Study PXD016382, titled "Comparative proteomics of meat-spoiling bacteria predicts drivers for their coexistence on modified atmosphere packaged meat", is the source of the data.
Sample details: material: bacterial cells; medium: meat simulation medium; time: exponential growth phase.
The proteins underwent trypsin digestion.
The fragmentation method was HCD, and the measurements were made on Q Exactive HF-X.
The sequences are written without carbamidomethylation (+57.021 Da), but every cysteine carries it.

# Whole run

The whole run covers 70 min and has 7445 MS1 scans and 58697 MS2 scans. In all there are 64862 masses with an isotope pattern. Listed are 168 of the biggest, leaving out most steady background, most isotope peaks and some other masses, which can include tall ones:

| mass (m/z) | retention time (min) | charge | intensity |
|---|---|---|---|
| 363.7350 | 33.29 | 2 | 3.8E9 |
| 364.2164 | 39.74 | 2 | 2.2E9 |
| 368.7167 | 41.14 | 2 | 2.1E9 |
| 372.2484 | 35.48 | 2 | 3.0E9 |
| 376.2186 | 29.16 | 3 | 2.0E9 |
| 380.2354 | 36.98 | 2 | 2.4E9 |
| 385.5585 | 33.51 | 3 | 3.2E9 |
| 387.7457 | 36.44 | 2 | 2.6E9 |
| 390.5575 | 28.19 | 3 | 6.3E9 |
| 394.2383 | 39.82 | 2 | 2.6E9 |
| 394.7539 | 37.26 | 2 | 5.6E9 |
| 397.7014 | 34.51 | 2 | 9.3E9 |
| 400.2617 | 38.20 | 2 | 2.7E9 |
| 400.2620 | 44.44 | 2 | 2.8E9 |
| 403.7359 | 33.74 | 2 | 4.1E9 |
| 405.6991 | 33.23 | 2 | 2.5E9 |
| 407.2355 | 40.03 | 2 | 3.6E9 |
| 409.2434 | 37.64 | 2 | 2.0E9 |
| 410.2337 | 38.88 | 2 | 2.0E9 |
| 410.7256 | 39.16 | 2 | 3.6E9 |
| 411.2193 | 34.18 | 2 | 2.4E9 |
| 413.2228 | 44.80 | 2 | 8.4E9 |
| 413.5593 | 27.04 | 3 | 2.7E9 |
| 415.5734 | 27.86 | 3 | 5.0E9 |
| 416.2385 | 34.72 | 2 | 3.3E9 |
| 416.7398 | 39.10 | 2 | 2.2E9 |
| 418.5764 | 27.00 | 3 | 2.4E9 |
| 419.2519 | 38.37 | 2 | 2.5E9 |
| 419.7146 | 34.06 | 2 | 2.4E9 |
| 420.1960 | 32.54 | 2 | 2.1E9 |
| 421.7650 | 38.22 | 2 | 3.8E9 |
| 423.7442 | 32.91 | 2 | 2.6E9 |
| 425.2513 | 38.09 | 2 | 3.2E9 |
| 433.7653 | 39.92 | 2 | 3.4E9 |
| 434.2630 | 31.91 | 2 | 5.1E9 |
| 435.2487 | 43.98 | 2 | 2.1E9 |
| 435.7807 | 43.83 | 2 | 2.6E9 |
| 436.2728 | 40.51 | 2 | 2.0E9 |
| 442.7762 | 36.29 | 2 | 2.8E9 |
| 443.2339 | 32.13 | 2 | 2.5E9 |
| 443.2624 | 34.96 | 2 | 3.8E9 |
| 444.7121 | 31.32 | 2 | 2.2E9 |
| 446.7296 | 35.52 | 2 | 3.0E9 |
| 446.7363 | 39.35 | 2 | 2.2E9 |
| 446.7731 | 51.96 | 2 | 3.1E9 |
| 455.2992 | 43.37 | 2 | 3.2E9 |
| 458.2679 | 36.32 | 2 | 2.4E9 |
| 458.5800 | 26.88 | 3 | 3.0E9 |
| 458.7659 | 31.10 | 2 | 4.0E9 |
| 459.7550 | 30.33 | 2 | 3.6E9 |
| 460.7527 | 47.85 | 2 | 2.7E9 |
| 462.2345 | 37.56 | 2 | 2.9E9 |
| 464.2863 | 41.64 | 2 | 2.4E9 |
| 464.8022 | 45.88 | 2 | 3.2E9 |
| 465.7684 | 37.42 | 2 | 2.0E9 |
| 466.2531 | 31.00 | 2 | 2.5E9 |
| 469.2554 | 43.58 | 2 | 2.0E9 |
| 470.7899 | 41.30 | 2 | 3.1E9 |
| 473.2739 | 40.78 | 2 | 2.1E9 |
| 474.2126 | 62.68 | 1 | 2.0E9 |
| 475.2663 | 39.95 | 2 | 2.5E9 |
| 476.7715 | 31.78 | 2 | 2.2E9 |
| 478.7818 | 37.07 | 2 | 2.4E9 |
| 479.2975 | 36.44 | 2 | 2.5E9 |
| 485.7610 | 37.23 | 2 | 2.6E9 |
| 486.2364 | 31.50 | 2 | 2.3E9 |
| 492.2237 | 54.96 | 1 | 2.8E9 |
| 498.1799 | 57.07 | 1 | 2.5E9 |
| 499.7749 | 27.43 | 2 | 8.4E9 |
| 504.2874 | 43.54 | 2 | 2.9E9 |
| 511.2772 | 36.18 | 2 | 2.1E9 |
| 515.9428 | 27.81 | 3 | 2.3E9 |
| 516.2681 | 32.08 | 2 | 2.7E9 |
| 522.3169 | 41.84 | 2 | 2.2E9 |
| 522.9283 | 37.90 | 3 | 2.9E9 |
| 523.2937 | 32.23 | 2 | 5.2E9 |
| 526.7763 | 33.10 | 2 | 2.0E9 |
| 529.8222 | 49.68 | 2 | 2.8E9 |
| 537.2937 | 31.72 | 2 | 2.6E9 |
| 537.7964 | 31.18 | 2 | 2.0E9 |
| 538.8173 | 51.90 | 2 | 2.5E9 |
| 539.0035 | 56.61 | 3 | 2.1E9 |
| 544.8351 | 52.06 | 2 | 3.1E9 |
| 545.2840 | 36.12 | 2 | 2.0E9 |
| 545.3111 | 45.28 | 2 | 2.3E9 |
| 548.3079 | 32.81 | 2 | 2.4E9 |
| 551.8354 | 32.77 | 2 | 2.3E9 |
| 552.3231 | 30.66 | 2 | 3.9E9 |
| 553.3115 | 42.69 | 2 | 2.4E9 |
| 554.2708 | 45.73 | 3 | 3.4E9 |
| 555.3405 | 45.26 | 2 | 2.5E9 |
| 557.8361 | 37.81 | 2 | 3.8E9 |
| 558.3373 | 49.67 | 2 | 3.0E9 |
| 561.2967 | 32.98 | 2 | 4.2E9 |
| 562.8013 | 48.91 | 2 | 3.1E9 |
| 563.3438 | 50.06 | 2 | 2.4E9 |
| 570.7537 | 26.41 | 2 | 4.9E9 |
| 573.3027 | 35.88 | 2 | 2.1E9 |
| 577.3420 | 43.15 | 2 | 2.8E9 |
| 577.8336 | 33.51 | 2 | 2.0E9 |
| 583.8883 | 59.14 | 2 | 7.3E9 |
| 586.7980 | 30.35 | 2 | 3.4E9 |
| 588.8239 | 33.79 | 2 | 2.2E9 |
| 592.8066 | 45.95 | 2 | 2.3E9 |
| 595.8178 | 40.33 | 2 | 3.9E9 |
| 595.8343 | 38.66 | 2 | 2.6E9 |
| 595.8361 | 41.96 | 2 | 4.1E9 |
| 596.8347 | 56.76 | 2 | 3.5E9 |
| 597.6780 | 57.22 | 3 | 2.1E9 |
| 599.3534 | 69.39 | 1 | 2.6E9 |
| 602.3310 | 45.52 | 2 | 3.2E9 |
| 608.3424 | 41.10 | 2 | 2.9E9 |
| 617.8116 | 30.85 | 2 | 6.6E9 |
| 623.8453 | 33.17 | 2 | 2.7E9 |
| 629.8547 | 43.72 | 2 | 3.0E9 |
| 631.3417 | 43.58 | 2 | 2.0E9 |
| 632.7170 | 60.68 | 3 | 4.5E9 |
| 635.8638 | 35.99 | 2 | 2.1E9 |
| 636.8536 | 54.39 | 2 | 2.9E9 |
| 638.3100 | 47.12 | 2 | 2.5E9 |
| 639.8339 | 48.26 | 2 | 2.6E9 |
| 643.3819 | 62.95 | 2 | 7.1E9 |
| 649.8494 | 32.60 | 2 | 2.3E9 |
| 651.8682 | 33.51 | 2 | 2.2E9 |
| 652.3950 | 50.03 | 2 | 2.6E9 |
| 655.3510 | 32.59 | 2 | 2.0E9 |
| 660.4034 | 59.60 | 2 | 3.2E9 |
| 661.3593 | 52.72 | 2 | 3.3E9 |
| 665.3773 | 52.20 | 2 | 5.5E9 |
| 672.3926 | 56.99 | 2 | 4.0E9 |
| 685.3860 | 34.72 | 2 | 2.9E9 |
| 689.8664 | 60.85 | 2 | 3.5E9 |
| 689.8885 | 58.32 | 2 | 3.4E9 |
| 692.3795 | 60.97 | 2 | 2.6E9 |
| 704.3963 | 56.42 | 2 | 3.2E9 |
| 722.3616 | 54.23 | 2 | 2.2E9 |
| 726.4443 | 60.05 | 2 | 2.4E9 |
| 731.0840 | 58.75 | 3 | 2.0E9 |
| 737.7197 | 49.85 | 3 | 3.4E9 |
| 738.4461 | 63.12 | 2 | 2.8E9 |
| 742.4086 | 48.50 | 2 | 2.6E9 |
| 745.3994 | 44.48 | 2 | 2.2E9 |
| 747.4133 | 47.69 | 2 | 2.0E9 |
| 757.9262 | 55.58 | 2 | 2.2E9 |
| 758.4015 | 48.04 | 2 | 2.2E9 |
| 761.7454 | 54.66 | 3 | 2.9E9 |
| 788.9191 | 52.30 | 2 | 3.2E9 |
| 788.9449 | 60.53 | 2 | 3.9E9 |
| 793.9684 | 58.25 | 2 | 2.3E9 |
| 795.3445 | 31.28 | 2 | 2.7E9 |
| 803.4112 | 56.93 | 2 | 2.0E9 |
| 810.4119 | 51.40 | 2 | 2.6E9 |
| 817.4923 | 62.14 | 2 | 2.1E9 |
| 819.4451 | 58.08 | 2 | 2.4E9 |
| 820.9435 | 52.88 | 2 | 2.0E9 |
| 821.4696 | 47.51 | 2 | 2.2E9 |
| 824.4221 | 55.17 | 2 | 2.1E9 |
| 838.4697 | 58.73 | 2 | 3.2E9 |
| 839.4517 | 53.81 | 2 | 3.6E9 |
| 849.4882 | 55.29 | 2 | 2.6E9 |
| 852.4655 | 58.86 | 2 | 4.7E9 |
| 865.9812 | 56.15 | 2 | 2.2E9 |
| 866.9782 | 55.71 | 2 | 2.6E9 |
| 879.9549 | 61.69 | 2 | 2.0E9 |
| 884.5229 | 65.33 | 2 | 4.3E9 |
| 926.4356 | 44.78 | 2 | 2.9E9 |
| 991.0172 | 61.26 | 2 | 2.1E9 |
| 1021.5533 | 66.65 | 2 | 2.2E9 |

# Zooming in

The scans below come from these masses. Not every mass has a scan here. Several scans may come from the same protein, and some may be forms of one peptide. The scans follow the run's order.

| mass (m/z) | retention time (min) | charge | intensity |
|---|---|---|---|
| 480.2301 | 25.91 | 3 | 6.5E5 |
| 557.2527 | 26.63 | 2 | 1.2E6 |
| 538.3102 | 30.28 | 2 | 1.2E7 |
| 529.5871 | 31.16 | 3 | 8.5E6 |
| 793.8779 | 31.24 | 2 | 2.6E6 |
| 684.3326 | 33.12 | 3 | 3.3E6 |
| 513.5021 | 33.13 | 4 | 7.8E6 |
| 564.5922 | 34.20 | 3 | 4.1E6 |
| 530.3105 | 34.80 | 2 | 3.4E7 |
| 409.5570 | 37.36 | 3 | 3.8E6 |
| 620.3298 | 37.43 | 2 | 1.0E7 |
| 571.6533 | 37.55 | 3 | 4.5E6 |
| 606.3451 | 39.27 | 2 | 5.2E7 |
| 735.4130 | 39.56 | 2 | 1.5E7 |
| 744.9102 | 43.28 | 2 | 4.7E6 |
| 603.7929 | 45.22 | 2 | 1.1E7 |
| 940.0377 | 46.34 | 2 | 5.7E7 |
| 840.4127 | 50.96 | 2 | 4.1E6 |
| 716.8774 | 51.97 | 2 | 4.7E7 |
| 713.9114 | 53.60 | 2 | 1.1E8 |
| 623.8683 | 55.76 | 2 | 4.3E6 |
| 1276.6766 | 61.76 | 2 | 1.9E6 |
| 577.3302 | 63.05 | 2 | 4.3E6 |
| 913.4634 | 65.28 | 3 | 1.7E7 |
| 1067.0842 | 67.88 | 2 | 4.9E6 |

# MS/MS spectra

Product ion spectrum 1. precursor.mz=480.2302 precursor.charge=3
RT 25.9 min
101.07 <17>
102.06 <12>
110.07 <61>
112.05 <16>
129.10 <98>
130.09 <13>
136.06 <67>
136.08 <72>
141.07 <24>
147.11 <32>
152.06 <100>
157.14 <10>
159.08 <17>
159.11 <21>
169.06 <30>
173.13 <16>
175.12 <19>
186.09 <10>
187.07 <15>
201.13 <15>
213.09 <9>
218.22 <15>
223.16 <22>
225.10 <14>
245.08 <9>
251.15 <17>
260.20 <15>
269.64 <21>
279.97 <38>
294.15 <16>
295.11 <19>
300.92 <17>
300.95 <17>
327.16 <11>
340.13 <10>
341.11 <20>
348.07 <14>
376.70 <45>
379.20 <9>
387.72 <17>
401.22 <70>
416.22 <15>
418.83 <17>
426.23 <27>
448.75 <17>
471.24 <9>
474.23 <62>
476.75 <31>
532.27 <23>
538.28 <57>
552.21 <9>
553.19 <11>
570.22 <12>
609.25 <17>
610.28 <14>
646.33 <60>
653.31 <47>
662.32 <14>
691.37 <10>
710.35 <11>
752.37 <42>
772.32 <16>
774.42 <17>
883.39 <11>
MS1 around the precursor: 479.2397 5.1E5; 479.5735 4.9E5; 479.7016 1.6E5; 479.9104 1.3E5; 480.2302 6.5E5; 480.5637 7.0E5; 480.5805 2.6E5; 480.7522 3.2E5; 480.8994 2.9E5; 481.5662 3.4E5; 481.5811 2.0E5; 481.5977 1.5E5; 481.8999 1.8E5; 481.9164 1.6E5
Best candidate: QGGDETVVDHPER
Estimated probability: 99%
Annotation: 101.07 -> a1, 102.06 -> imm E, 110.07 -> imm H, 169.06 -> b2-NH3, 175.12 -> y1, 186.09 -> b2, 225.10 -> b3-H2O, 269.64 -> y4 2+, 327.16 -> y5 2+, 340.13 -> b4-H2O, 341.11 -> b4-NH3, 376.70 -> y6 2+, 401.22 -> y3, 426.23 -> y7 2+, 474.23 -> prec-H2O 3+, 476.75 -> y8 2+, 532.27 -> y9-H2O 2+, 538.28 -> y4, 570.22 -> b6-H2O, 653.31 -> y5, 752.37 -> y6, 883.39 -> b9-H2O

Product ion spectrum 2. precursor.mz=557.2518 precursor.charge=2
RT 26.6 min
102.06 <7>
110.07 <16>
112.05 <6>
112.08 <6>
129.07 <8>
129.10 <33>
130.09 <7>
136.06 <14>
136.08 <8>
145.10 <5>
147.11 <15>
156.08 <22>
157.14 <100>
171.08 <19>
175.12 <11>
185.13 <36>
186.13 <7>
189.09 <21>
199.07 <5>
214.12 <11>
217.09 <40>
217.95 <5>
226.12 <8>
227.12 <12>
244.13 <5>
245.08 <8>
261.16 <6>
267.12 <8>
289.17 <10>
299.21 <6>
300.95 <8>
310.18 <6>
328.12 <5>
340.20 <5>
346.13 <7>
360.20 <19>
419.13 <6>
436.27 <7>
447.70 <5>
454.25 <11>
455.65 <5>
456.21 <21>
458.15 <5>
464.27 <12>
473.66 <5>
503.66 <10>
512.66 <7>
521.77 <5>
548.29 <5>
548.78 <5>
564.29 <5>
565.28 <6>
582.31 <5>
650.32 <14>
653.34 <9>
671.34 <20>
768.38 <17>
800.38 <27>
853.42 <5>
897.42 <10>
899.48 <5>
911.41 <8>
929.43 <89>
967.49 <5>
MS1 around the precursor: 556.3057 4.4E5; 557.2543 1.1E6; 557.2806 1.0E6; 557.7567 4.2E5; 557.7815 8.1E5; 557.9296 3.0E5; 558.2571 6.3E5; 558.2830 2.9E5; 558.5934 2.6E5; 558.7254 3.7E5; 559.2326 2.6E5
Best candidate: TDEDAQNLAH
Estimated probability: 99%
Annotation: 102.06 -> imm E, 110.07 -> imm H, 156.08 -> y1, 189.09 -> a2, 199.07 -> b2-H2O, 217.09 -> b2, 227.12 -> y2, 328.12 -> b3-H2O, 340.20 -> y3, 346.13 -> b3, 454.25 -> y4, 565.28 -> y5-NH3, 582.31 -> y5, 768.38 -> y7, 897.42 -> y8

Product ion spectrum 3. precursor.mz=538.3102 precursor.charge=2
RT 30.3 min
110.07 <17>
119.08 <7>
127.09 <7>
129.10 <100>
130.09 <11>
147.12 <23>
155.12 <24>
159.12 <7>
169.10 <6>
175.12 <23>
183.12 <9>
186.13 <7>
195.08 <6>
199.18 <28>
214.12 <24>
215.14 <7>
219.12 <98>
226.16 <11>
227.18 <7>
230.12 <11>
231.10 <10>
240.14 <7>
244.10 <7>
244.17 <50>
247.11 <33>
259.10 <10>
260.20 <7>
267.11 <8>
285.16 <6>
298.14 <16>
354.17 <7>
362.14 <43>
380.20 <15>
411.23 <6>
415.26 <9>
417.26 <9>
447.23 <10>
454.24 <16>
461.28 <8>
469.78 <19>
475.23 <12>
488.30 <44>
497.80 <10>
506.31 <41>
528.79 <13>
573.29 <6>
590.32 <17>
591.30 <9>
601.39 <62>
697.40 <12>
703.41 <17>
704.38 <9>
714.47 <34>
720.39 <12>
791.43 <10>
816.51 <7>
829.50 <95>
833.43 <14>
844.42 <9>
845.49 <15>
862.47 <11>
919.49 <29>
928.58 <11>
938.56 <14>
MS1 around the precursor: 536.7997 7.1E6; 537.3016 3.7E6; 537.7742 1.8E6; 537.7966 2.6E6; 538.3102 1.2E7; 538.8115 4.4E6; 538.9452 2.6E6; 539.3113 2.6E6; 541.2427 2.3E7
Best candidate: M[Oxidation]VDIIANKR
Estimated probability: 99%
Annotation: 175.12 -> y1, 183.12 -> b2-CH4SO, 219.12 -> a2, 247.11 -> b2, 298.14 -> b3-CH4SO, 362.14 -> b3, 411.23 -> b4-CH4SO, 415.26 -> y7 2+, 417.26 -> y3, 447.23 -> a4, 475.23 -> b4, 488.30 -> y4, 506.31 -> prec-CH4SO 2+, 601.39 -> y5, 714.47 -> y6, 829.50 -> y7, 928.58 -> y8

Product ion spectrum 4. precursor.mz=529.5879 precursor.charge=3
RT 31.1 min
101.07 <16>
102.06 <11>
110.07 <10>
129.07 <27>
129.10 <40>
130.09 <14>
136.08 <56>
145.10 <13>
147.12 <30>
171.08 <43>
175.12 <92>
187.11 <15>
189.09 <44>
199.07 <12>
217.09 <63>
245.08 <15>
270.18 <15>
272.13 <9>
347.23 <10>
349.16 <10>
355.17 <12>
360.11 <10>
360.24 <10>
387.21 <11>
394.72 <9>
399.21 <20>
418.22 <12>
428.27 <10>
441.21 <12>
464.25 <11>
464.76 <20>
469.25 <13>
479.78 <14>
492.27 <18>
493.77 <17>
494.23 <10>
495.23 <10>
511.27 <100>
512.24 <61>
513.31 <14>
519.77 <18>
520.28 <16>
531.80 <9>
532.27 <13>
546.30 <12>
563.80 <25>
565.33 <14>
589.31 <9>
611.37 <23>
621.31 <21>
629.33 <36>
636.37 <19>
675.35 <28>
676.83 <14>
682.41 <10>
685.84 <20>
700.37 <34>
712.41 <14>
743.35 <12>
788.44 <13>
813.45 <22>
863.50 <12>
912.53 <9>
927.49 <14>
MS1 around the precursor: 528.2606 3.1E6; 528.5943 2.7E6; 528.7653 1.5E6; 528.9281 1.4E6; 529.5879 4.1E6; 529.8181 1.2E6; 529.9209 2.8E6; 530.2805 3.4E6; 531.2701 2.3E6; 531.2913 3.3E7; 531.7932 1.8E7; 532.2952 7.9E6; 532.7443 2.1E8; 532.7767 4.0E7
Against scan 2, this peptide measures about 473.25 Da heavier. The peaks in common include that scan's b2. Moved by the same mass: that scan's y1 to 629.33 (y5 here), y2 to 700.37 (y6 here), y3 to 813.45 (y7 here), y4 to 927.49 (y8 here).
Best candidate: TDEDAQNLAHAM[Oxidation]VR
Estimated probability: 99%
Annotation: 101.07 -> imm Q, 102.06 -> imm E, 110.07 -> imm H, 175.12 -> y1, 189.09 -> a2, 199.07 -> b2-H2O, 217.09 -> b2, 360.11 -> internal-DED, 428.27 -> y4-CH4SO, 464.25 -> y8 2+, 492.27 -> y4, 519.77 -> y9-NH3 2+, 531.80 -> y10-CH4SO 2+, 563.80 -> y10 2+, 565.33 -> y5-CH4SO, 589.31 -> y11-CH4SO 2+, 621.31 -> y11 2+, 629.33 -> y5, 636.37 -> y6-CH4SO, 676.83 -> y12-H2O 2+, 685.84 -> y12 2+, 700.37 -> y6, 743.35 -> y13 2+, 813.45 -> y7, 863.50 -> y8-CH4SO, 927.49 -> y8

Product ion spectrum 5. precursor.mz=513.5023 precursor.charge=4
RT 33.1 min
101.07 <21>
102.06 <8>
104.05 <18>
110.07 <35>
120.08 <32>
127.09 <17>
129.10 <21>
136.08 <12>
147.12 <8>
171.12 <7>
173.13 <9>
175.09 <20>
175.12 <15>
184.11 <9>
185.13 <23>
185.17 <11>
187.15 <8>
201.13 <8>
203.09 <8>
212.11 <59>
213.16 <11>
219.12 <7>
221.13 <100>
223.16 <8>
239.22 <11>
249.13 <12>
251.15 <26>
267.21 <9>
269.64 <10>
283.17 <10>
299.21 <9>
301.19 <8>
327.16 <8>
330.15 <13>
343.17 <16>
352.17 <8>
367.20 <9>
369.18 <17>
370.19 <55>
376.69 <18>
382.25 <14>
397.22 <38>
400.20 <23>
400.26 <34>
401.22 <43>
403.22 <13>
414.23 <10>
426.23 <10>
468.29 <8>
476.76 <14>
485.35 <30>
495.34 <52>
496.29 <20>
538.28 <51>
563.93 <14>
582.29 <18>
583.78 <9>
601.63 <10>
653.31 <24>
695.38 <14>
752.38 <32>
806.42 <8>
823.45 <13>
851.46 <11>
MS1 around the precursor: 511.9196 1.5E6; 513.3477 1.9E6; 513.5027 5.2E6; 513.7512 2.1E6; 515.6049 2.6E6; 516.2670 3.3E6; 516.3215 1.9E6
Compared with scan 1, the neutral mass is about 612.31 Da heavier. Shared peaks include scan 1's y4, y4 2+, y5, y5 2+, y6, y6 2+, y7 2+ and y8 2+.
Best candidate: TFLHNQGGDETVVDHPER
Estimated probability: 90%
Annotation: 101.07 -> imm Q, 102.06 -> imm E, 110.07 -> imm H, 120.08 -> imm F, 175.12 -> y1, 221.13 -> a2, 249.13 -> b2, 269.64 -> y4 2+, 327.16 -> y5 2+, 376.69 -> y6 2+, 401.22 -> y3, 426.23 -> y7 2+, 476.76 -> y8 2+, 538.28 -> y4, 563.93 -> y15 3+, 601.63 -> y16 3+, 653.31 -> y5, 752.38 -> y6, 851.46 -> y7
Likely interfering peptide: AMQISQYGK [z=2] - 147.12 -> y1, 203.09 -> b2, 367.20 -> y3, 582.29 -> y5, 695.38 -> y6, 823.45 -> y7

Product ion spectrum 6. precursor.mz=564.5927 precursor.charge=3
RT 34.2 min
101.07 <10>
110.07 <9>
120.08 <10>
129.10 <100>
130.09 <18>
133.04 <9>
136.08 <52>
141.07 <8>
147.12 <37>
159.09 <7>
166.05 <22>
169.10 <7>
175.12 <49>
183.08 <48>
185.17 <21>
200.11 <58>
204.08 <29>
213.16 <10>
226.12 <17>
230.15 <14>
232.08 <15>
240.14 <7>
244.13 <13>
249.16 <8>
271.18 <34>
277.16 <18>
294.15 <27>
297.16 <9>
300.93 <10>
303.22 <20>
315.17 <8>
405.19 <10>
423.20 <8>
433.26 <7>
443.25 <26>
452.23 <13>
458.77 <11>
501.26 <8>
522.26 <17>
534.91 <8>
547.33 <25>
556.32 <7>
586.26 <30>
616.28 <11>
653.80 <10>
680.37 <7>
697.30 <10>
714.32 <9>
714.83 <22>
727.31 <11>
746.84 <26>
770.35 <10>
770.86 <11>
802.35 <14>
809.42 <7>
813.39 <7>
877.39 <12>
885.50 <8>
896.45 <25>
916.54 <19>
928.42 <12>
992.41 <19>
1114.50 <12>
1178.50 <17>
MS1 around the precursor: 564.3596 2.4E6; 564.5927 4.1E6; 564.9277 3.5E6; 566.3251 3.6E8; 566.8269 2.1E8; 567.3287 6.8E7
Best candidate: AQADKWDYQYEM[Oxidation]K
Estimated probability: 99%
Annotation: 101.07 -> imm Q, 129.10 -> y1-H2O, 130.09 -> y1-NH3, 136.08 -> imm Y, 147.12 -> y1, 159.09 -> imm W, 183.08 -> b2-NH3, 200.11 -> b2, 230.15 -> y2-CH4SO, 294.15 -> y2, 315.17 -> internal-ADK, 405.19 -> y3-H2O, 423.20 -> y3, 501.26 -> internal-ADKW, 522.26 -> y4-CH4SO, 586.26 -> y4, 653.80 -> y9 2+, 697.30 -> y5-NH3, 714.32 -> y5, 714.83 -> y11-CH4SO 2+, 746.84 -> y11 2+, 802.35 -> y12-NH3 2+, 813.39 -> y6-CH4SO, 877.39 -> y6, 928.42 -> y7-CH4SO, 992.41 -> y7, 1114.50 -> y8-CH4SO, 1178.50 -> y8

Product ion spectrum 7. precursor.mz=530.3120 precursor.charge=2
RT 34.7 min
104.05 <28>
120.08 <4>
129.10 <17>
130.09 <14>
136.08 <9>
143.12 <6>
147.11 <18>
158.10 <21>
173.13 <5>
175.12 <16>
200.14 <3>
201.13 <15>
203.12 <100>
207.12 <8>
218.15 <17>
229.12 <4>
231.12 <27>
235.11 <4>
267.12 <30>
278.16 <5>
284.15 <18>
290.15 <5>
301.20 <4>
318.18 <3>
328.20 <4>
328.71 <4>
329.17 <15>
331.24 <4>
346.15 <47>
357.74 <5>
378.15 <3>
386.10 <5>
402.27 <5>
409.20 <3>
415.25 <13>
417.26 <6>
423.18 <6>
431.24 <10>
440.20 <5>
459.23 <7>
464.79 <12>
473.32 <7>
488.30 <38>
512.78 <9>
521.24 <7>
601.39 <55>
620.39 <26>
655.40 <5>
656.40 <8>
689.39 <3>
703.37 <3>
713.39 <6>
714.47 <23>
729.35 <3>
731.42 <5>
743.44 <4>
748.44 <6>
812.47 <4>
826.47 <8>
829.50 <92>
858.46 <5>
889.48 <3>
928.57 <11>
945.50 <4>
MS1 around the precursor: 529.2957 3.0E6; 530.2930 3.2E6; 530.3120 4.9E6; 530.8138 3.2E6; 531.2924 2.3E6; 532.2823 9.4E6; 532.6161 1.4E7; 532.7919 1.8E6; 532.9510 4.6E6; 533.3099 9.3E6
Relative to scan 3, the neutral mass is about 16.00 Da lighter. The peaks in common include that scan's y1, y3, y4, y5, y6, y7, y7 2+ and y8. Moved by the same mass: that scan's b2 to 231.12, b3 to 346.15, b4 to 459.23.
Best candidate: MVDIIANKR
Estimated probability: 99%
Annotation: 104.05 -> imm M, 175.12 -> y1, 201.13 -> internal-DI-CO, 203.12 -> a2, 229.12 -> internal-DI, 231.12 -> b2, 301.20 -> y5 2+, 346.15 -> b3, 357.74 -> y6 2+, 415.25 -> y7 2+, 417.26 -> y3, 431.24 -> a4, 459.23 -> b4, 464.79 -> y8 2+, 488.30 -> y4, 601.39 -> y5, 714.47 -> y6, 812.47 -> y7-NH3, 829.50 -> y7, 928.57 -> y8

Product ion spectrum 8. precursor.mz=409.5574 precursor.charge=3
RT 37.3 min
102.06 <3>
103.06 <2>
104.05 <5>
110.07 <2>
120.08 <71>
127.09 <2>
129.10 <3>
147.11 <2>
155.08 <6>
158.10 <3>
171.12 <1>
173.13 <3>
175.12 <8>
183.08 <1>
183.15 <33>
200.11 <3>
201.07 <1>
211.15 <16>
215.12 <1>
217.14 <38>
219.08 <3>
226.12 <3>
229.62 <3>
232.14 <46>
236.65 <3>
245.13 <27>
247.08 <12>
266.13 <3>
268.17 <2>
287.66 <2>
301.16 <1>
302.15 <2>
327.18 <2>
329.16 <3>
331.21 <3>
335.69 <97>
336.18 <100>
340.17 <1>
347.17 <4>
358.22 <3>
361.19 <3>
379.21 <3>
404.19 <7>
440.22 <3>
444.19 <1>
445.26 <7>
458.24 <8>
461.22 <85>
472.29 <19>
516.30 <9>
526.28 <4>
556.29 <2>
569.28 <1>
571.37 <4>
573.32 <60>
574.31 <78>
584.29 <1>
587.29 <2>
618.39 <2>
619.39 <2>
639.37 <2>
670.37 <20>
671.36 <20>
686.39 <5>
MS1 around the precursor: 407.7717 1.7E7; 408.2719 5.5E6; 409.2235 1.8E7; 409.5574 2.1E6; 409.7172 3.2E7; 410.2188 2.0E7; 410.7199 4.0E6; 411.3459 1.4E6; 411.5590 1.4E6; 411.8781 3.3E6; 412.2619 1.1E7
Best candidate: HQIFLEPEGR picked at isotope +1
Estimated probability: 70%
Lower-ranked matches: HQLFLEPEGR picked at isotope +1 (5%)
Annotation under the best match: 102.06 -> imm E, 110.07 -> imm H, 120.08 -> imm F, 158.10 -> y1-NH3, 175.12 -> y1, 215.12 -> y2-NH3, 229.62 -> y4 2+, 232.14 -> y2, 266.13 -> b2, 361.19 -> y3, 379.21 -> b3, 458.24 -> y4, 526.28 -> b4, 569.28 -> y5-H2O, 587.29 -> y5, 639.37 -> b5

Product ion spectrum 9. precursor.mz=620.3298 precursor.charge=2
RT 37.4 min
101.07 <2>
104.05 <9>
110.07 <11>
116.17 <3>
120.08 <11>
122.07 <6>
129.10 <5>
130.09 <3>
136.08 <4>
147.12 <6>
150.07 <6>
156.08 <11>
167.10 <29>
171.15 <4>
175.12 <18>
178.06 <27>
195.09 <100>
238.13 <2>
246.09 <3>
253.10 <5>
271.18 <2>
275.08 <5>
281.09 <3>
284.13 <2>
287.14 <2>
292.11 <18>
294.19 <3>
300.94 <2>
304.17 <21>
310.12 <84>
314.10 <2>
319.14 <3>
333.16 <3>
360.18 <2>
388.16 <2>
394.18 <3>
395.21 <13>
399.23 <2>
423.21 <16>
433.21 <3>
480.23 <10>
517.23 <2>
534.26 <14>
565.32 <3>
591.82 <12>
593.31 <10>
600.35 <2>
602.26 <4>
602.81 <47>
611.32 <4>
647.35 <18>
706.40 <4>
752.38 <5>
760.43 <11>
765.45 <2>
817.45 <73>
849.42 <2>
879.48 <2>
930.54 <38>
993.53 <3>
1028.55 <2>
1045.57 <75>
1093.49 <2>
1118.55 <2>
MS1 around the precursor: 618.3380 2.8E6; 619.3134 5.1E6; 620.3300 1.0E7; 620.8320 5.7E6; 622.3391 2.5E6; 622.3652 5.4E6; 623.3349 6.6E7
Best candidate: GHDIGLITEER
Estimated probability: 99%
Annotation: 110.07 -> imm H, 167.10 -> a2, 175.12 -> y1, 195.09 -> b2, 253.10 -> internal-HD, 287.14 -> y2-NH3, 292.11 -> b3-H2O, 304.17 -> y2, 310.12 -> b3, 395.21 -> a4, 423.21 -> b4, 433.21 -> y3, 480.23 -> b5, 517.23 -> y4-NH3, 534.26 -> y4, 565.32 -> a6, 591.82 -> y10 2+, 593.31 -> b6, 611.32 -> prec-H2O 2+, 647.35 -> y5, 706.40 -> b7, 760.43 -> y6, 817.45 -> y7, 930.54 -> y8, 1028.55 -> y9-NH3, 1045.57 -> y9

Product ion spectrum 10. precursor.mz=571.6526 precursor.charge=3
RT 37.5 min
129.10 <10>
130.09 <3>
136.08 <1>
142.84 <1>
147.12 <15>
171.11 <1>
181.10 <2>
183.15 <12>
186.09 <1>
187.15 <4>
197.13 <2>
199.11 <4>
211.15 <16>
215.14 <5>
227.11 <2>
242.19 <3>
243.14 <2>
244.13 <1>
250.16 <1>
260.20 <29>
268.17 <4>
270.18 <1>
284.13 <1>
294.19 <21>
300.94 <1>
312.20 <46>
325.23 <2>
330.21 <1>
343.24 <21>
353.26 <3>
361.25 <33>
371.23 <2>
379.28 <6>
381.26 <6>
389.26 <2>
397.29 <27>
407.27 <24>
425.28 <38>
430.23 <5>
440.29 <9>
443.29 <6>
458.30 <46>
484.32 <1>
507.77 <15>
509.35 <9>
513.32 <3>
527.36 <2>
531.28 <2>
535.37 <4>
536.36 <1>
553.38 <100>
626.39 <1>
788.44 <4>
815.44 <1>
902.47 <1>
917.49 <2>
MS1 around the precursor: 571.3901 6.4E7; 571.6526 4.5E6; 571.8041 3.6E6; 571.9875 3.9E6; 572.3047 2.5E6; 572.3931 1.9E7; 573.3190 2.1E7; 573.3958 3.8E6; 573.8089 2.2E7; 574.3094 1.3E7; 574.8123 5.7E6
Best candidate: DKVAVIGQSGNLTPADK
Estimated probability: 90%
Annotation: 129.10 -> y1-H2O, 130.09 -> y1-NH3, 147.12 -> y1, 199.11 -> b4-NH3 2+, 227.11 -> b2-NH3, 244.13 -> b2, 430.23 -> y4, 513.32 -> b5, 531.28 -> y5, 626.39 -> b6, 815.44 -> y8, 902.47 -> y9

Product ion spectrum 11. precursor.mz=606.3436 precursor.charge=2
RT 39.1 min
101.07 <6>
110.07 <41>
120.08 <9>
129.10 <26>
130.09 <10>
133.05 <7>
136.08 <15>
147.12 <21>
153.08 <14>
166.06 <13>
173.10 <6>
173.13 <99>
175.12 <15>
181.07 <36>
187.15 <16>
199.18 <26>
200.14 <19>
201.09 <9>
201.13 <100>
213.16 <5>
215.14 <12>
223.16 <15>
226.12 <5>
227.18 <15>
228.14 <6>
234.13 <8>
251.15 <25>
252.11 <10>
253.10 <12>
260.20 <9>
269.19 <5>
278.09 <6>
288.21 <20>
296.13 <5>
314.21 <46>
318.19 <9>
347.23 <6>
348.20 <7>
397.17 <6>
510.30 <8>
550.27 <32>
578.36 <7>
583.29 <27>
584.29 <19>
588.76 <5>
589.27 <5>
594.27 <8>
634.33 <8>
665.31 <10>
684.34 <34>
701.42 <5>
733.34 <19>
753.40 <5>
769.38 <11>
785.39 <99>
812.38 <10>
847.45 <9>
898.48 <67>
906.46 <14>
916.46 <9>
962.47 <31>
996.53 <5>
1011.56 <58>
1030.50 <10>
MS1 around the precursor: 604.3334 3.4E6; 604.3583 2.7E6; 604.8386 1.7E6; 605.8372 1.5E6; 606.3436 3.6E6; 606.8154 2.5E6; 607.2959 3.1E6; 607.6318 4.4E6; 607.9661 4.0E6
Best candidate: TVIITTGTYSR
Estimated probability: 99%
Annotation: 136.08 -> imm Y, 173.13 -> a2, 175.12 -> y1, 187.15 -> internal-IT-CO, 199.18 -> internal-II-CO, 201.13 -> b2, 213.16 -> internal-VI, 215.14 -> internal-IT, 227.18 -> internal-II, 314.21 -> b3, 583.29 -> y5, 684.34 -> y6, 785.39 -> y7, 898.48 -> y8, 1011.56 -> y9

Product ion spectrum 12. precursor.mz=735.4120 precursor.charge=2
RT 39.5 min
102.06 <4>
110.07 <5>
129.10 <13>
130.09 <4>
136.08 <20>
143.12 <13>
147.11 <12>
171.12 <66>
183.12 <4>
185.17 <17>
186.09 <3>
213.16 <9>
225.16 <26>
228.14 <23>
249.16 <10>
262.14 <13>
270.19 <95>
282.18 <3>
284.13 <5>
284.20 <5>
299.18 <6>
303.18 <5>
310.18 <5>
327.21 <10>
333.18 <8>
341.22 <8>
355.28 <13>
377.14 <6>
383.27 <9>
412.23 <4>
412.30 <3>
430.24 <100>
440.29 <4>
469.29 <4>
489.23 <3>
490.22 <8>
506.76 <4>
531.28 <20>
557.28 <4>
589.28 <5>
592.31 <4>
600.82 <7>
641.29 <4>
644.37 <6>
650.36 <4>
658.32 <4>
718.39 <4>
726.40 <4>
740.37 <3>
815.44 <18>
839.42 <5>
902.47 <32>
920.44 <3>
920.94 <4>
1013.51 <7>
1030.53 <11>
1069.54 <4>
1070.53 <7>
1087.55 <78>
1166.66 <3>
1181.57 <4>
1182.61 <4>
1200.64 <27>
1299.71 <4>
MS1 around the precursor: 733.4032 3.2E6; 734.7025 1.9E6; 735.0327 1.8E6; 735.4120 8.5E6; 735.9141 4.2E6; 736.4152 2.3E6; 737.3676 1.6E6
Against scan 10, this peptide measures about 243.13 Da lighter. Recurring here: scan 10's y1, y4, y5, y8 and y9. Moved by the same mass: scan 10's b5 to 270.19 (b3 here), b6 to 383.27 (b4 here).
Best candidate: VAVIGQSGNLTPADK
Estimated probability: 99%
Annotation: 129.10 -> y1-H2O, 130.09 -> y1-NH3, 143.12 -> a2, 147.11 -> y1, 171.12 -> b2, 185.17 -> internal-VI-CO, 186.09 -> internal-GQ, 213.16 -> internal-VI, 228.14 -> internal-NL, 262.14 -> y2, 270.19 -> b3, 284.13 -> internal-PAD, 284.20 -> internal-AVI, 299.18 -> internal-IGQ, 333.18 -> y3, 341.22 -> internal-AVIG, 355.28 -> a4, 383.27 -> b4, 412.23 -> y4-H2O, 412.30 -> a5, 430.24 -> y4, 440.29 -> b5, 506.76 -> y10-H2O 2+, 531.28 -> y5, 592.31 -> y12-NH3 2+, 600.82 -> y12 2+, 644.37 -> y6, 650.36 -> y13 2+, 726.40 -> prec-H2O 2+, 815.44 -> y8, 902.47 -> y9, 1013.51 -> y10-NH3, 1030.53 -> y10, 1069.54 -> y11-H2O, 1070.53 -> y11-NH3, 1087.55 -> y11, 1200.64 -> y12, 1299.71 -> y13

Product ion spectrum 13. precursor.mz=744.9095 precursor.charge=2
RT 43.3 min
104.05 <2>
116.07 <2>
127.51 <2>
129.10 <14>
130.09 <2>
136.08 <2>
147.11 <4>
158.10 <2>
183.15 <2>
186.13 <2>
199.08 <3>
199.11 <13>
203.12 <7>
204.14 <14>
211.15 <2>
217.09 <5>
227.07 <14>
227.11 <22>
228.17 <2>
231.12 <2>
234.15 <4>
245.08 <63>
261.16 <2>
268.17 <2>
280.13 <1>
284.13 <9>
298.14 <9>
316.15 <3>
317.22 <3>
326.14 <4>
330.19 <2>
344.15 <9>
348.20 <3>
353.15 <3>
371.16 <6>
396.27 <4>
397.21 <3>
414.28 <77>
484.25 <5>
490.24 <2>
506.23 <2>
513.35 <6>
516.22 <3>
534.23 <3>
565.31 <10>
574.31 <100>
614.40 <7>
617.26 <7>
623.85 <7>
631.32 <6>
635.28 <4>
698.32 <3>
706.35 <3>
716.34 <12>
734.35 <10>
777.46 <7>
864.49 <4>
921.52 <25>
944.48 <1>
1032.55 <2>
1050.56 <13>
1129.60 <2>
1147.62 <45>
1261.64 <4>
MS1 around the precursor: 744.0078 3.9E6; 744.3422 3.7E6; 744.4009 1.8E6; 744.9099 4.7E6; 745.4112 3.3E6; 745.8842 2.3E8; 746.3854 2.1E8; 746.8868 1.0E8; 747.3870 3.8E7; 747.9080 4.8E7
Best candidate: VKPTAEVQAWMTK
Estimated probability: 60%
Annotation: 104.05 -> imm M, 130.09 -> y1-NH3, 147.11 -> y1, 211.15 -> b2-NH3, 228.17 -> b2, 631.32 -> y11 2+, 1261.64 -> y11

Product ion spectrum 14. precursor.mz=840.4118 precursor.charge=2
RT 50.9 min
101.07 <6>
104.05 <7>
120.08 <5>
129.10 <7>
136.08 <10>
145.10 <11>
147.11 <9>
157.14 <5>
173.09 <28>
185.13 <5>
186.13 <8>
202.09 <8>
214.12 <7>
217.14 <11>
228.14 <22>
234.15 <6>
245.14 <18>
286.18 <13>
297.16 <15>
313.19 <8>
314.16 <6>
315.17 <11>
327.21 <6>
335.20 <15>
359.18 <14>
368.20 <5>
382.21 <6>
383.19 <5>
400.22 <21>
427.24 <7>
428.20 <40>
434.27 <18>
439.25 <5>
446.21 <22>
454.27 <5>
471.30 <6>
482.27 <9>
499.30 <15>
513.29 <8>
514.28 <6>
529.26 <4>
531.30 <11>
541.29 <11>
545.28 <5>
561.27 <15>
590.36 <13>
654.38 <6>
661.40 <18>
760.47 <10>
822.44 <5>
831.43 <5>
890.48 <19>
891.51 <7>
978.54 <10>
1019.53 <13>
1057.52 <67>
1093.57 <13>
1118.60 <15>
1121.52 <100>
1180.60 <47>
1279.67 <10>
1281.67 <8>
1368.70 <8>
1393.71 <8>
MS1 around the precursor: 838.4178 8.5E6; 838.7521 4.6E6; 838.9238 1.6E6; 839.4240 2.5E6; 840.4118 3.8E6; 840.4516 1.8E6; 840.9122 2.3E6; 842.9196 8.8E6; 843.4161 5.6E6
Best candidate: MLNSIPGLENASM[Oxidation]MR
Estimated probability: 50%
Lower-ranked matches: MLNSIPGLENASMM[Oxidation]R (40%)
Annotation under the best match: 104.05 -> imm M, 217.14 -> a2, 245.14 -> b2, 297.16 -> internal-LNS-H2O, 315.17 -> internal-LNS, 359.18 -> b3, 428.20 -> b4-H2O, 446.21 -> b4, 529.26 -> y10-CH4SO 2+, 541.29 -> b5-H2O, 561.27 -> y10 2+, 1057.52 -> y10-CH4SO, 1121.52 -> y10
Likely interfering peptide: TALNVSDSMVAGVVTSK [z=2] - 147.11 -> y1, 173.09 -> b2, 234.15 -> y2, 286.18 -> b3, 335.20 -> y3, 400.22 -> b4, 434.27 -> y4, 499.30 -> b5, 590.36 -> y6, 661.40 -> y7, 760.47 -> y8, 891.51 -> y9, 978.54 -> y10, 1093.57 -> y11, 1180.60 -> y12, 1279.67 -> y13, 1393.71 -> y14

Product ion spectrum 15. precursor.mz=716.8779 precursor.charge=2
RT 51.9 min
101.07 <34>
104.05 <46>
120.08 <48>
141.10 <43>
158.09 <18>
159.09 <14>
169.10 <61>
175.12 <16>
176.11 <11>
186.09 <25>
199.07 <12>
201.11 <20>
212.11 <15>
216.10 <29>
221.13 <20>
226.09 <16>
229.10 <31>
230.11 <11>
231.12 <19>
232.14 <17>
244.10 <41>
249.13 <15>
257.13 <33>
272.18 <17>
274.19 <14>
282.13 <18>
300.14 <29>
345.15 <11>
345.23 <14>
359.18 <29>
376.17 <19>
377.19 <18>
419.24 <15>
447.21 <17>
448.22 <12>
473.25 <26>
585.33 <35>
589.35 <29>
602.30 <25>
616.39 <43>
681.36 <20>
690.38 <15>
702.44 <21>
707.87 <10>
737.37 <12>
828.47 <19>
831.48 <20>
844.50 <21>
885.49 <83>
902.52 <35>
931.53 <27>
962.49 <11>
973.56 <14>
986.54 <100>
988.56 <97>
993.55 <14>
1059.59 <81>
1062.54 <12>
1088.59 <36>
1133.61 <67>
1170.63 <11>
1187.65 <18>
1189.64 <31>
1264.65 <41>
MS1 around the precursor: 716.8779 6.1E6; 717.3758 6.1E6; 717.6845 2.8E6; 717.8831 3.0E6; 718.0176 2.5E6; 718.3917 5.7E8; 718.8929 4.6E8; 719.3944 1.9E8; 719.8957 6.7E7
Best candidate: APMFTGIIEGSGPR
Estimated probability: 99%
Annotation: 104.05 -> imm M, 120.08 -> imm F, 141.10 -> a2, 158.09 -> y1-NH3, 169.10 -> b2, 175.12 -> y1, 272.18 -> y2, 282.13 -> b3-H2O, 300.14 -> b3, 376.17 -> internal-PMF, 419.24 -> internal-FTGI, 447.21 -> b4, 473.25 -> y5, 602.30 -> y6, 681.36 -> y13 2+, 707.87 -> prec-H2O 2+, 828.47 -> y8, 885.49 -> y9, 986.54 -> y10, 1133.61 -> y11, 1264.65 -> y12

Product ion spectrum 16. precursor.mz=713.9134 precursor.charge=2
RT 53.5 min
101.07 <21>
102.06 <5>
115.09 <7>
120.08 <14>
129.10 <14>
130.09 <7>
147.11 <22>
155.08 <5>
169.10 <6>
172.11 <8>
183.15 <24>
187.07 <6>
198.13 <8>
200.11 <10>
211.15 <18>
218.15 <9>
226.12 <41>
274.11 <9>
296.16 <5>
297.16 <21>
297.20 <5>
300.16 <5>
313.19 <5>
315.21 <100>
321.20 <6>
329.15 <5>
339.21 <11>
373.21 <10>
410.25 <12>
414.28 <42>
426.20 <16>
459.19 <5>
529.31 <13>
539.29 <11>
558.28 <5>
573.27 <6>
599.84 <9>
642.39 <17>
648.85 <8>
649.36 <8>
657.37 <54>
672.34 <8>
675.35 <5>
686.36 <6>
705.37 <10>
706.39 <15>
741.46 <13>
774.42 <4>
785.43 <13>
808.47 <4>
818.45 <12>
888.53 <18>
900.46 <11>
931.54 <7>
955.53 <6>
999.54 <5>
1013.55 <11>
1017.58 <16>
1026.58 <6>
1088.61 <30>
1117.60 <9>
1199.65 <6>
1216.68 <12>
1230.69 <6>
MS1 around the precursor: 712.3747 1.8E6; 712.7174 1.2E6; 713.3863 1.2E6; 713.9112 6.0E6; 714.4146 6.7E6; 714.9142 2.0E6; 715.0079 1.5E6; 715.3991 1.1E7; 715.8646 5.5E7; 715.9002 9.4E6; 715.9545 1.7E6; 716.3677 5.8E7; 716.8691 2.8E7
Best candidate: LPQAEFVIDVPAK
Estimated probability: 99%
Annotation: 101.07 -> imm Q, 102.06 -> imm E, 120.08 -> imm F, 129.10 -> y1-H2O, 130.09 -> y1-NH3, 147.11 -> y1, 169.10 -> internal-PA, 172.11 -> internal-QA-CO, 183.15 -> a2, 198.13 -> internal-PQ-CO, 200.11 -> internal-QA, 211.15 -> b2, 218.15 -> y2, 226.12 -> internal-PQ, 297.16 -> internal-PQA, 297.20 -> y3-H2O, 315.21 -> y3, 321.20 -> b3-H2O, 329.15 -> internal-QAE, 339.21 -> b3, 410.25 -> b4, 414.28 -> y4, 426.20 -> internal-PQAE, 529.31 -> y5, 539.29 -> b5, 573.27 -> internal-PQAEF, 599.84 -> y11-H2O 2+, 642.39 -> y6, 648.85 -> y12-NH3 2+, 649.36 -> y12-NH3 2+ isotope, 657.37 -> y12 2+, 672.34 -> internal-PQAEFV, 686.36 -> b6, 741.46 -> y7, 785.43 -> b7, 888.53 -> y8, 1013.55 -> b9, 1017.58 -> y9, 1088.61 -> y10, 1199.65 -> y11-NH3, 1216.68 -> y11

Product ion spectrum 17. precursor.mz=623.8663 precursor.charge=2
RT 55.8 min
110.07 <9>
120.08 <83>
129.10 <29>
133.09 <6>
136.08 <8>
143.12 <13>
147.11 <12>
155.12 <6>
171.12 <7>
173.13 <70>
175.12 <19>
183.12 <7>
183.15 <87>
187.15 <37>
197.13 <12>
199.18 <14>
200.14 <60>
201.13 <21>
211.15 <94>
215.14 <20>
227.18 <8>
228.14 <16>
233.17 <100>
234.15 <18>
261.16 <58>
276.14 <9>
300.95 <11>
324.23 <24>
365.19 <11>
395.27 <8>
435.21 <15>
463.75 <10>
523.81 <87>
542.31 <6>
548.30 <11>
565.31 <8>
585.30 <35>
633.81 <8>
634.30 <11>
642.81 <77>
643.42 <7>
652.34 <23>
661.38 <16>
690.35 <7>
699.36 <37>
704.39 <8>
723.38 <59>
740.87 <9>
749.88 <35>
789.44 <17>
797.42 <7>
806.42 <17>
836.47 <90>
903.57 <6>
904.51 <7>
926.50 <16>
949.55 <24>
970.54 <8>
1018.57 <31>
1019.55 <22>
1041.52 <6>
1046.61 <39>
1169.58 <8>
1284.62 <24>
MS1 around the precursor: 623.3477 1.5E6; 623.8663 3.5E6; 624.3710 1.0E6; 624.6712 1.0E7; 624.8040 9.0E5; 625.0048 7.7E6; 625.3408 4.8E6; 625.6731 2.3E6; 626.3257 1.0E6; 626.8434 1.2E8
Best candidate: SIPLIASSIMSK
Estimated probability: 99%
Annotation: 129.10 -> y1-H2O, 147.11 -> y1, 173.13 -> a2, 183.12 -> b2-H2O, 201.13 -> b2, 234.15 -> y2, 324.23 -> internal-IPL, 365.19 -> y3, 395.27 -> internal-PLIA, 523.81 -> y10 2+, 565.31 -> y5, 652.34 -> y6, 723.38 -> y7, 836.47 -> y8, 949.55 -> y9, 1046.61 -> y10

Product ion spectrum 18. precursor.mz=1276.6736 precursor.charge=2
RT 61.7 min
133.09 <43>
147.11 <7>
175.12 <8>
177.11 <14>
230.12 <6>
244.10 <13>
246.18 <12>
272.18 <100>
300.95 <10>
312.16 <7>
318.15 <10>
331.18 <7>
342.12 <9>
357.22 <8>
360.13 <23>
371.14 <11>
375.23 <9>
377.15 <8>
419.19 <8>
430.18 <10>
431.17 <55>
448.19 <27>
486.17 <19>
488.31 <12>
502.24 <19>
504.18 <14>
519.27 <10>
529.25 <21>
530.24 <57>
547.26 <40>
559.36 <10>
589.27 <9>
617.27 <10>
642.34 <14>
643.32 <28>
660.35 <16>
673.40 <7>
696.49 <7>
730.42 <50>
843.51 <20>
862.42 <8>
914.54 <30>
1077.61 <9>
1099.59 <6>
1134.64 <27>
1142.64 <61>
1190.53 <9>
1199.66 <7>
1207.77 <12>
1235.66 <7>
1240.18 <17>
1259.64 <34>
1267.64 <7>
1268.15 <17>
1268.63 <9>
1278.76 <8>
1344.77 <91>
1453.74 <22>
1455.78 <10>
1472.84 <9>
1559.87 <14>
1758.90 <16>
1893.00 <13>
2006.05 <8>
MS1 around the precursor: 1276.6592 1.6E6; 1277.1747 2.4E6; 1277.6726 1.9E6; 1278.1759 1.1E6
Best candidate: QTM[Oxidation]AVISDMSQPLGYAIGNALEVK
Estimated probability: 90%
Annotation: 147.11 -> y1, 230.12 -> b2, 246.18 -> y2, 318.15 -> internal-M[Oxidation]AV, 357.22 -> y3-H2O, 360.13 -> b3-NH3, 375.23 -> y3, 377.15 -> b3, 430.18 -> b4-H2O, 431.17 -> b4-NH3, 448.19 -> b4, 488.31 -> y4, 519.27 -> a5, 529.25 -> b5-H2O, 530.24 -> b5-NH3, 547.26 -> b5, 642.34 -> b6-H2O, 643.32 -> b6-NH3, 660.35 -> b6, 673.40 -> y6, 730.42 -> y7, 843.51 -> y8, 862.42 -> b8, 914.54 -> y9, 1077.61 -> y10, 1134.64 -> y11, 1190.53 -> b11-H2O, 1267.64 -> prec-H2O 2+, 1268.15 -> prec-NH3 2+, 1344.77 -> y13, 1472.84 -> y14, 1559.87 -> y15, 1758.90 -> b17-CH4SO, 2006.05 -> y19

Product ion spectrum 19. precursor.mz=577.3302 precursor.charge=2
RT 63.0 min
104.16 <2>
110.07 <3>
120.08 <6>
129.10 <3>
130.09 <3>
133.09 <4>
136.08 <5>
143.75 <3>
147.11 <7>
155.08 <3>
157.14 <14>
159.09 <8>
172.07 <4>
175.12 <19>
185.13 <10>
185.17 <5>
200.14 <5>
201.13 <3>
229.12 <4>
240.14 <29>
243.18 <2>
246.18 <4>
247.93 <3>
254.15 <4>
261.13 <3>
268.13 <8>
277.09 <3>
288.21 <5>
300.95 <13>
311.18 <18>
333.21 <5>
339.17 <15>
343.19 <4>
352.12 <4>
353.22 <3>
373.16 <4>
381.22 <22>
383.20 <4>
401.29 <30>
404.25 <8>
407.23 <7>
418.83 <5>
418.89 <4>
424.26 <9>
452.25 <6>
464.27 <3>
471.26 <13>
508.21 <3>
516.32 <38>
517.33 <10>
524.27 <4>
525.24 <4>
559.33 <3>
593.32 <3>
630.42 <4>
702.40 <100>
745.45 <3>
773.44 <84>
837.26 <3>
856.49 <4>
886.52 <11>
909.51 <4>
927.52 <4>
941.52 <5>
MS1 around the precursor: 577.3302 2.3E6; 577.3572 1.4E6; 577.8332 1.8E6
Best candidate: D[Dehydrated]GILAWDLLR
Estimated probability: 85%
Annotation: 157.14 -> internal-LA-CO, 159.09 -> imm W, 175.12 -> y1, 185.13 -> internal-LA, 201.13 -> internal-DL-CO, 229.12 -> internal-DL, 240.14 -> a3, 268.13 -> b3, 288.21 -> y2, 343.19 -> y5-NH3 2+, 353.22 -> a4, 373.16 -> internal-AWD, 381.22 -> b4, 401.29 -> y3, 424.26 -> a5, 452.25 -> b5, 516.32 -> y4, 702.40 -> y5, 773.44 -> y6, 886.52 -> y7

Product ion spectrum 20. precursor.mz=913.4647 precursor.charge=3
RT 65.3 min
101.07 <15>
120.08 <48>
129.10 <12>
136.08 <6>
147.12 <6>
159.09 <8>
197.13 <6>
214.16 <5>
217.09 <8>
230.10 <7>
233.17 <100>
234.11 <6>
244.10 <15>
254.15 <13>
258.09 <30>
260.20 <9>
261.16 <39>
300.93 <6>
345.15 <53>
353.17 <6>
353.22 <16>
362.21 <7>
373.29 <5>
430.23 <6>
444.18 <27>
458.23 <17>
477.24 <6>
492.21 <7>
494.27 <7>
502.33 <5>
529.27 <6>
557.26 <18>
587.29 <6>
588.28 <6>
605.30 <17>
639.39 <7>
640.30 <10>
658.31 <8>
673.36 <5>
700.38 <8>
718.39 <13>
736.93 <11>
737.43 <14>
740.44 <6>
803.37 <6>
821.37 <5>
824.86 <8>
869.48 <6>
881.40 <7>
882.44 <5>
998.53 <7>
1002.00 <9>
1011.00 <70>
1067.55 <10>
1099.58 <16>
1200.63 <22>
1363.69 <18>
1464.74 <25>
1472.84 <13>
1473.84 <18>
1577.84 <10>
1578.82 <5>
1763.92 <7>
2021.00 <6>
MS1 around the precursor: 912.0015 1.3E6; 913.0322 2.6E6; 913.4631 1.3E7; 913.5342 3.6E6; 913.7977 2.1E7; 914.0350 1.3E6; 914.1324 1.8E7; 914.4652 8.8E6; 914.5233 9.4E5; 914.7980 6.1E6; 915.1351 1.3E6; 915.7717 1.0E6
Best candidate: FITDQIPCWLTYTTEETHEIIK
Estimated probability: 99%
Annotation: 101.07 -> imm Q, 120.08 -> imm F, 129.10 -> y1-H2O, 136.08 -> imm Y, 147.12 -> y1, 159.09 -> imm W, 217.09 -> internal-TD, 230.10 -> internal-PC-CO, 233.17 -> a2, 244.10 -> internal-DQ, 258.09 -> internal-PC, 260.20 -> y2, 261.16 -> b2, 345.15 -> internal-TDQ, 362.21 -> b3, 373.29 -> y3, 444.18 -> internal-PCW, 458.23 -> internal-ITDQ, 477.24 -> b4, 502.33 -> y4, 557.26 -> internal-IPCW, 587.29 -> b5-H2O, 588.28 -> b5-NH3, 605.30 -> b5, 639.39 -> y5, 658.31 -> internal-PCWLT, 700.38 -> b6-H2O, 718.39 -> b6, 740.44 -> y6, 821.37 -> internal-PCWLTY, 869.48 -> y7, 998.53 -> y8, 1002.00 -> y16-H2O 2+, 1011.00 -> y16 2+, 1067.55 -> y17 2+, 1099.58 -> y9, 1200.63 -> y10, 1363.69 -> y11, 1464.74 -> y12, 1577.84 -> y13, 1763.92 -> y14, 2021.00 -> y16

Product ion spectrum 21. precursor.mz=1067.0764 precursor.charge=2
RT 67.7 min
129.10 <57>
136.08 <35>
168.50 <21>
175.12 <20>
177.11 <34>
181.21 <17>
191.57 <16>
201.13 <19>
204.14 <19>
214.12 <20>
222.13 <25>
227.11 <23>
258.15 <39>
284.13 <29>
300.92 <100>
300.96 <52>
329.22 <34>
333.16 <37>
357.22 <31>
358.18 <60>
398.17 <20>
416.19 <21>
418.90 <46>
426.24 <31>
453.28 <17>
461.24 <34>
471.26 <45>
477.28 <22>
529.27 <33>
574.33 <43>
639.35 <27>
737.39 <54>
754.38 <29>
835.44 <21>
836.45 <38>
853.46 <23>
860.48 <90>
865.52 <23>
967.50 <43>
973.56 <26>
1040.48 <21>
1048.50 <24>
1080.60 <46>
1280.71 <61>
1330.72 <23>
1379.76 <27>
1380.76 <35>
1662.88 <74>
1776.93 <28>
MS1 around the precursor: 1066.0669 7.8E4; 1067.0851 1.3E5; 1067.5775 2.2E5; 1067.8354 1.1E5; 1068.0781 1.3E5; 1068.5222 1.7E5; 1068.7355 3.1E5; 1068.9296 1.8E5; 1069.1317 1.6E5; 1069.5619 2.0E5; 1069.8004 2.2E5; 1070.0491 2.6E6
Best candidate: ISGVNPADVSILMVYLEQGK
Estimated probability: 90%
Annotation: 129.10 -> y1-H2O, 136.08 -> imm Y, 201.13 -> b2, 204.14 -> y2, 258.15 -> b3, 284.13 -> internal-PAD, 329.22 -> a4, 357.22 -> b4, 358.18 -> internal-SGVN, 398.17 -> internal-NPAD, 461.24 -> y4, 471.26 -> b5, 574.33 -> y5, 639.35 -> b7, 737.39 -> y6, 754.38 -> b8, 835.44 -> b9-H2O, 836.45 -> y7, 853.46 -> b9, 967.50 -> y8, 1080.60 -> y9, 1280.71 -> y11, 1379.76 -> y12, 1380.76 -> y12 isotope, 1662.88 -> y15, 1776.93 -> y16

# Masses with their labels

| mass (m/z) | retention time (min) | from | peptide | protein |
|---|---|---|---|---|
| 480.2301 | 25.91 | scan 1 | QGGDETVVDHPER | deoA |
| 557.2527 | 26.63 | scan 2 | TDEDAQNLAH | deoA |
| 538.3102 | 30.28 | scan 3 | M[Oxidation]VDIIANKR | deoA |
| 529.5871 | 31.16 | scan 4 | TDEDAQNLAHAM[Oxidation]VR | deoA |
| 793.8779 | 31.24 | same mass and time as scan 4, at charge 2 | TDEDAQNLAHAM[Oxidation]VR | deoA |
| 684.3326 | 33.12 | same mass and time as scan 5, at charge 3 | TFLHNQGGDETVVDHPER | deoA |
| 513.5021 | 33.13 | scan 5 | TFLHNQGGDETVVDHPER | deoA |
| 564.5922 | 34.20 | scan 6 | AQADKWDYQYEM[Oxidation]K | trmF |
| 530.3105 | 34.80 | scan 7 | MVDIIANKR | deoA |
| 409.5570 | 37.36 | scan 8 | HQIFLEPEGR picked at isotope +1 (uncertain) | trmF, if the peptide is right |
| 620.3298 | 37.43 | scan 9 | GHDIGLITEER | trmF |
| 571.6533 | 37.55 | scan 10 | DKVAVIGQSGNLTPADK | deoA |
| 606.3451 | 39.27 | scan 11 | TVIITTGTYSR | trmF |
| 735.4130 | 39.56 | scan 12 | VAVIGQSGNLTPADK | deoA |
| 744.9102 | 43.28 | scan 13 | VKPTAEVQAWMTK (uncertain) | trmF, if the peptide is right |
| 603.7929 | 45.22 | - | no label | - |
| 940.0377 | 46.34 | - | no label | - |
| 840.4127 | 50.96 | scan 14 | MLNSIPGLENASM[Oxidation]MR (site uncertain) | trmF |
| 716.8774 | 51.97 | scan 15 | APMFTGIIEGSGPR | trmF |
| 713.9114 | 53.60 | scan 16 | LPQAEFVIDVPAK | deoA |
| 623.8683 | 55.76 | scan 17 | SIPLIASSIMSK | deoA |
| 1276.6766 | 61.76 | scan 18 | QTM[Oxidation]AVISDMSQPLGYAIGNALEVK | deoA |
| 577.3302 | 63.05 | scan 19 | D[Dehydrated]GILAWDLLR | trmF |
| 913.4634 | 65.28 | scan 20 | FITDQIPCWLTYTTEETHEIIK | trmF |
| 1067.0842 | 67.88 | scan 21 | ISGVNPADVSILMVYLEQGK | trmF |

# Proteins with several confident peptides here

- Scans 1, 2, 3, 4, 5, 7, 10, 12, 16, 17 and 18: 10 peptides of Pyrimidine-nucleoside phosphorylase (deoA, A0A1D2K7Z8). These scans cover residues 3-11, 146-162, 176-187, 210-223, 231-254 and 311-341 of its 433 residues.
- Scans 6, 9, 11, 14, 15, 19, 20 and 21: 8 peptides of tRNA uridine 5-carboxymethylaminomethyl modification enzyme MnmG (trmF, A0A1D2KGJ1). These scans cover residues 99-111, 152-162, 236-257, 263-276, 325-339, 453-463, 506-515 and 604-623 of its 631 residues. Scans 8 and 13 may belong here too.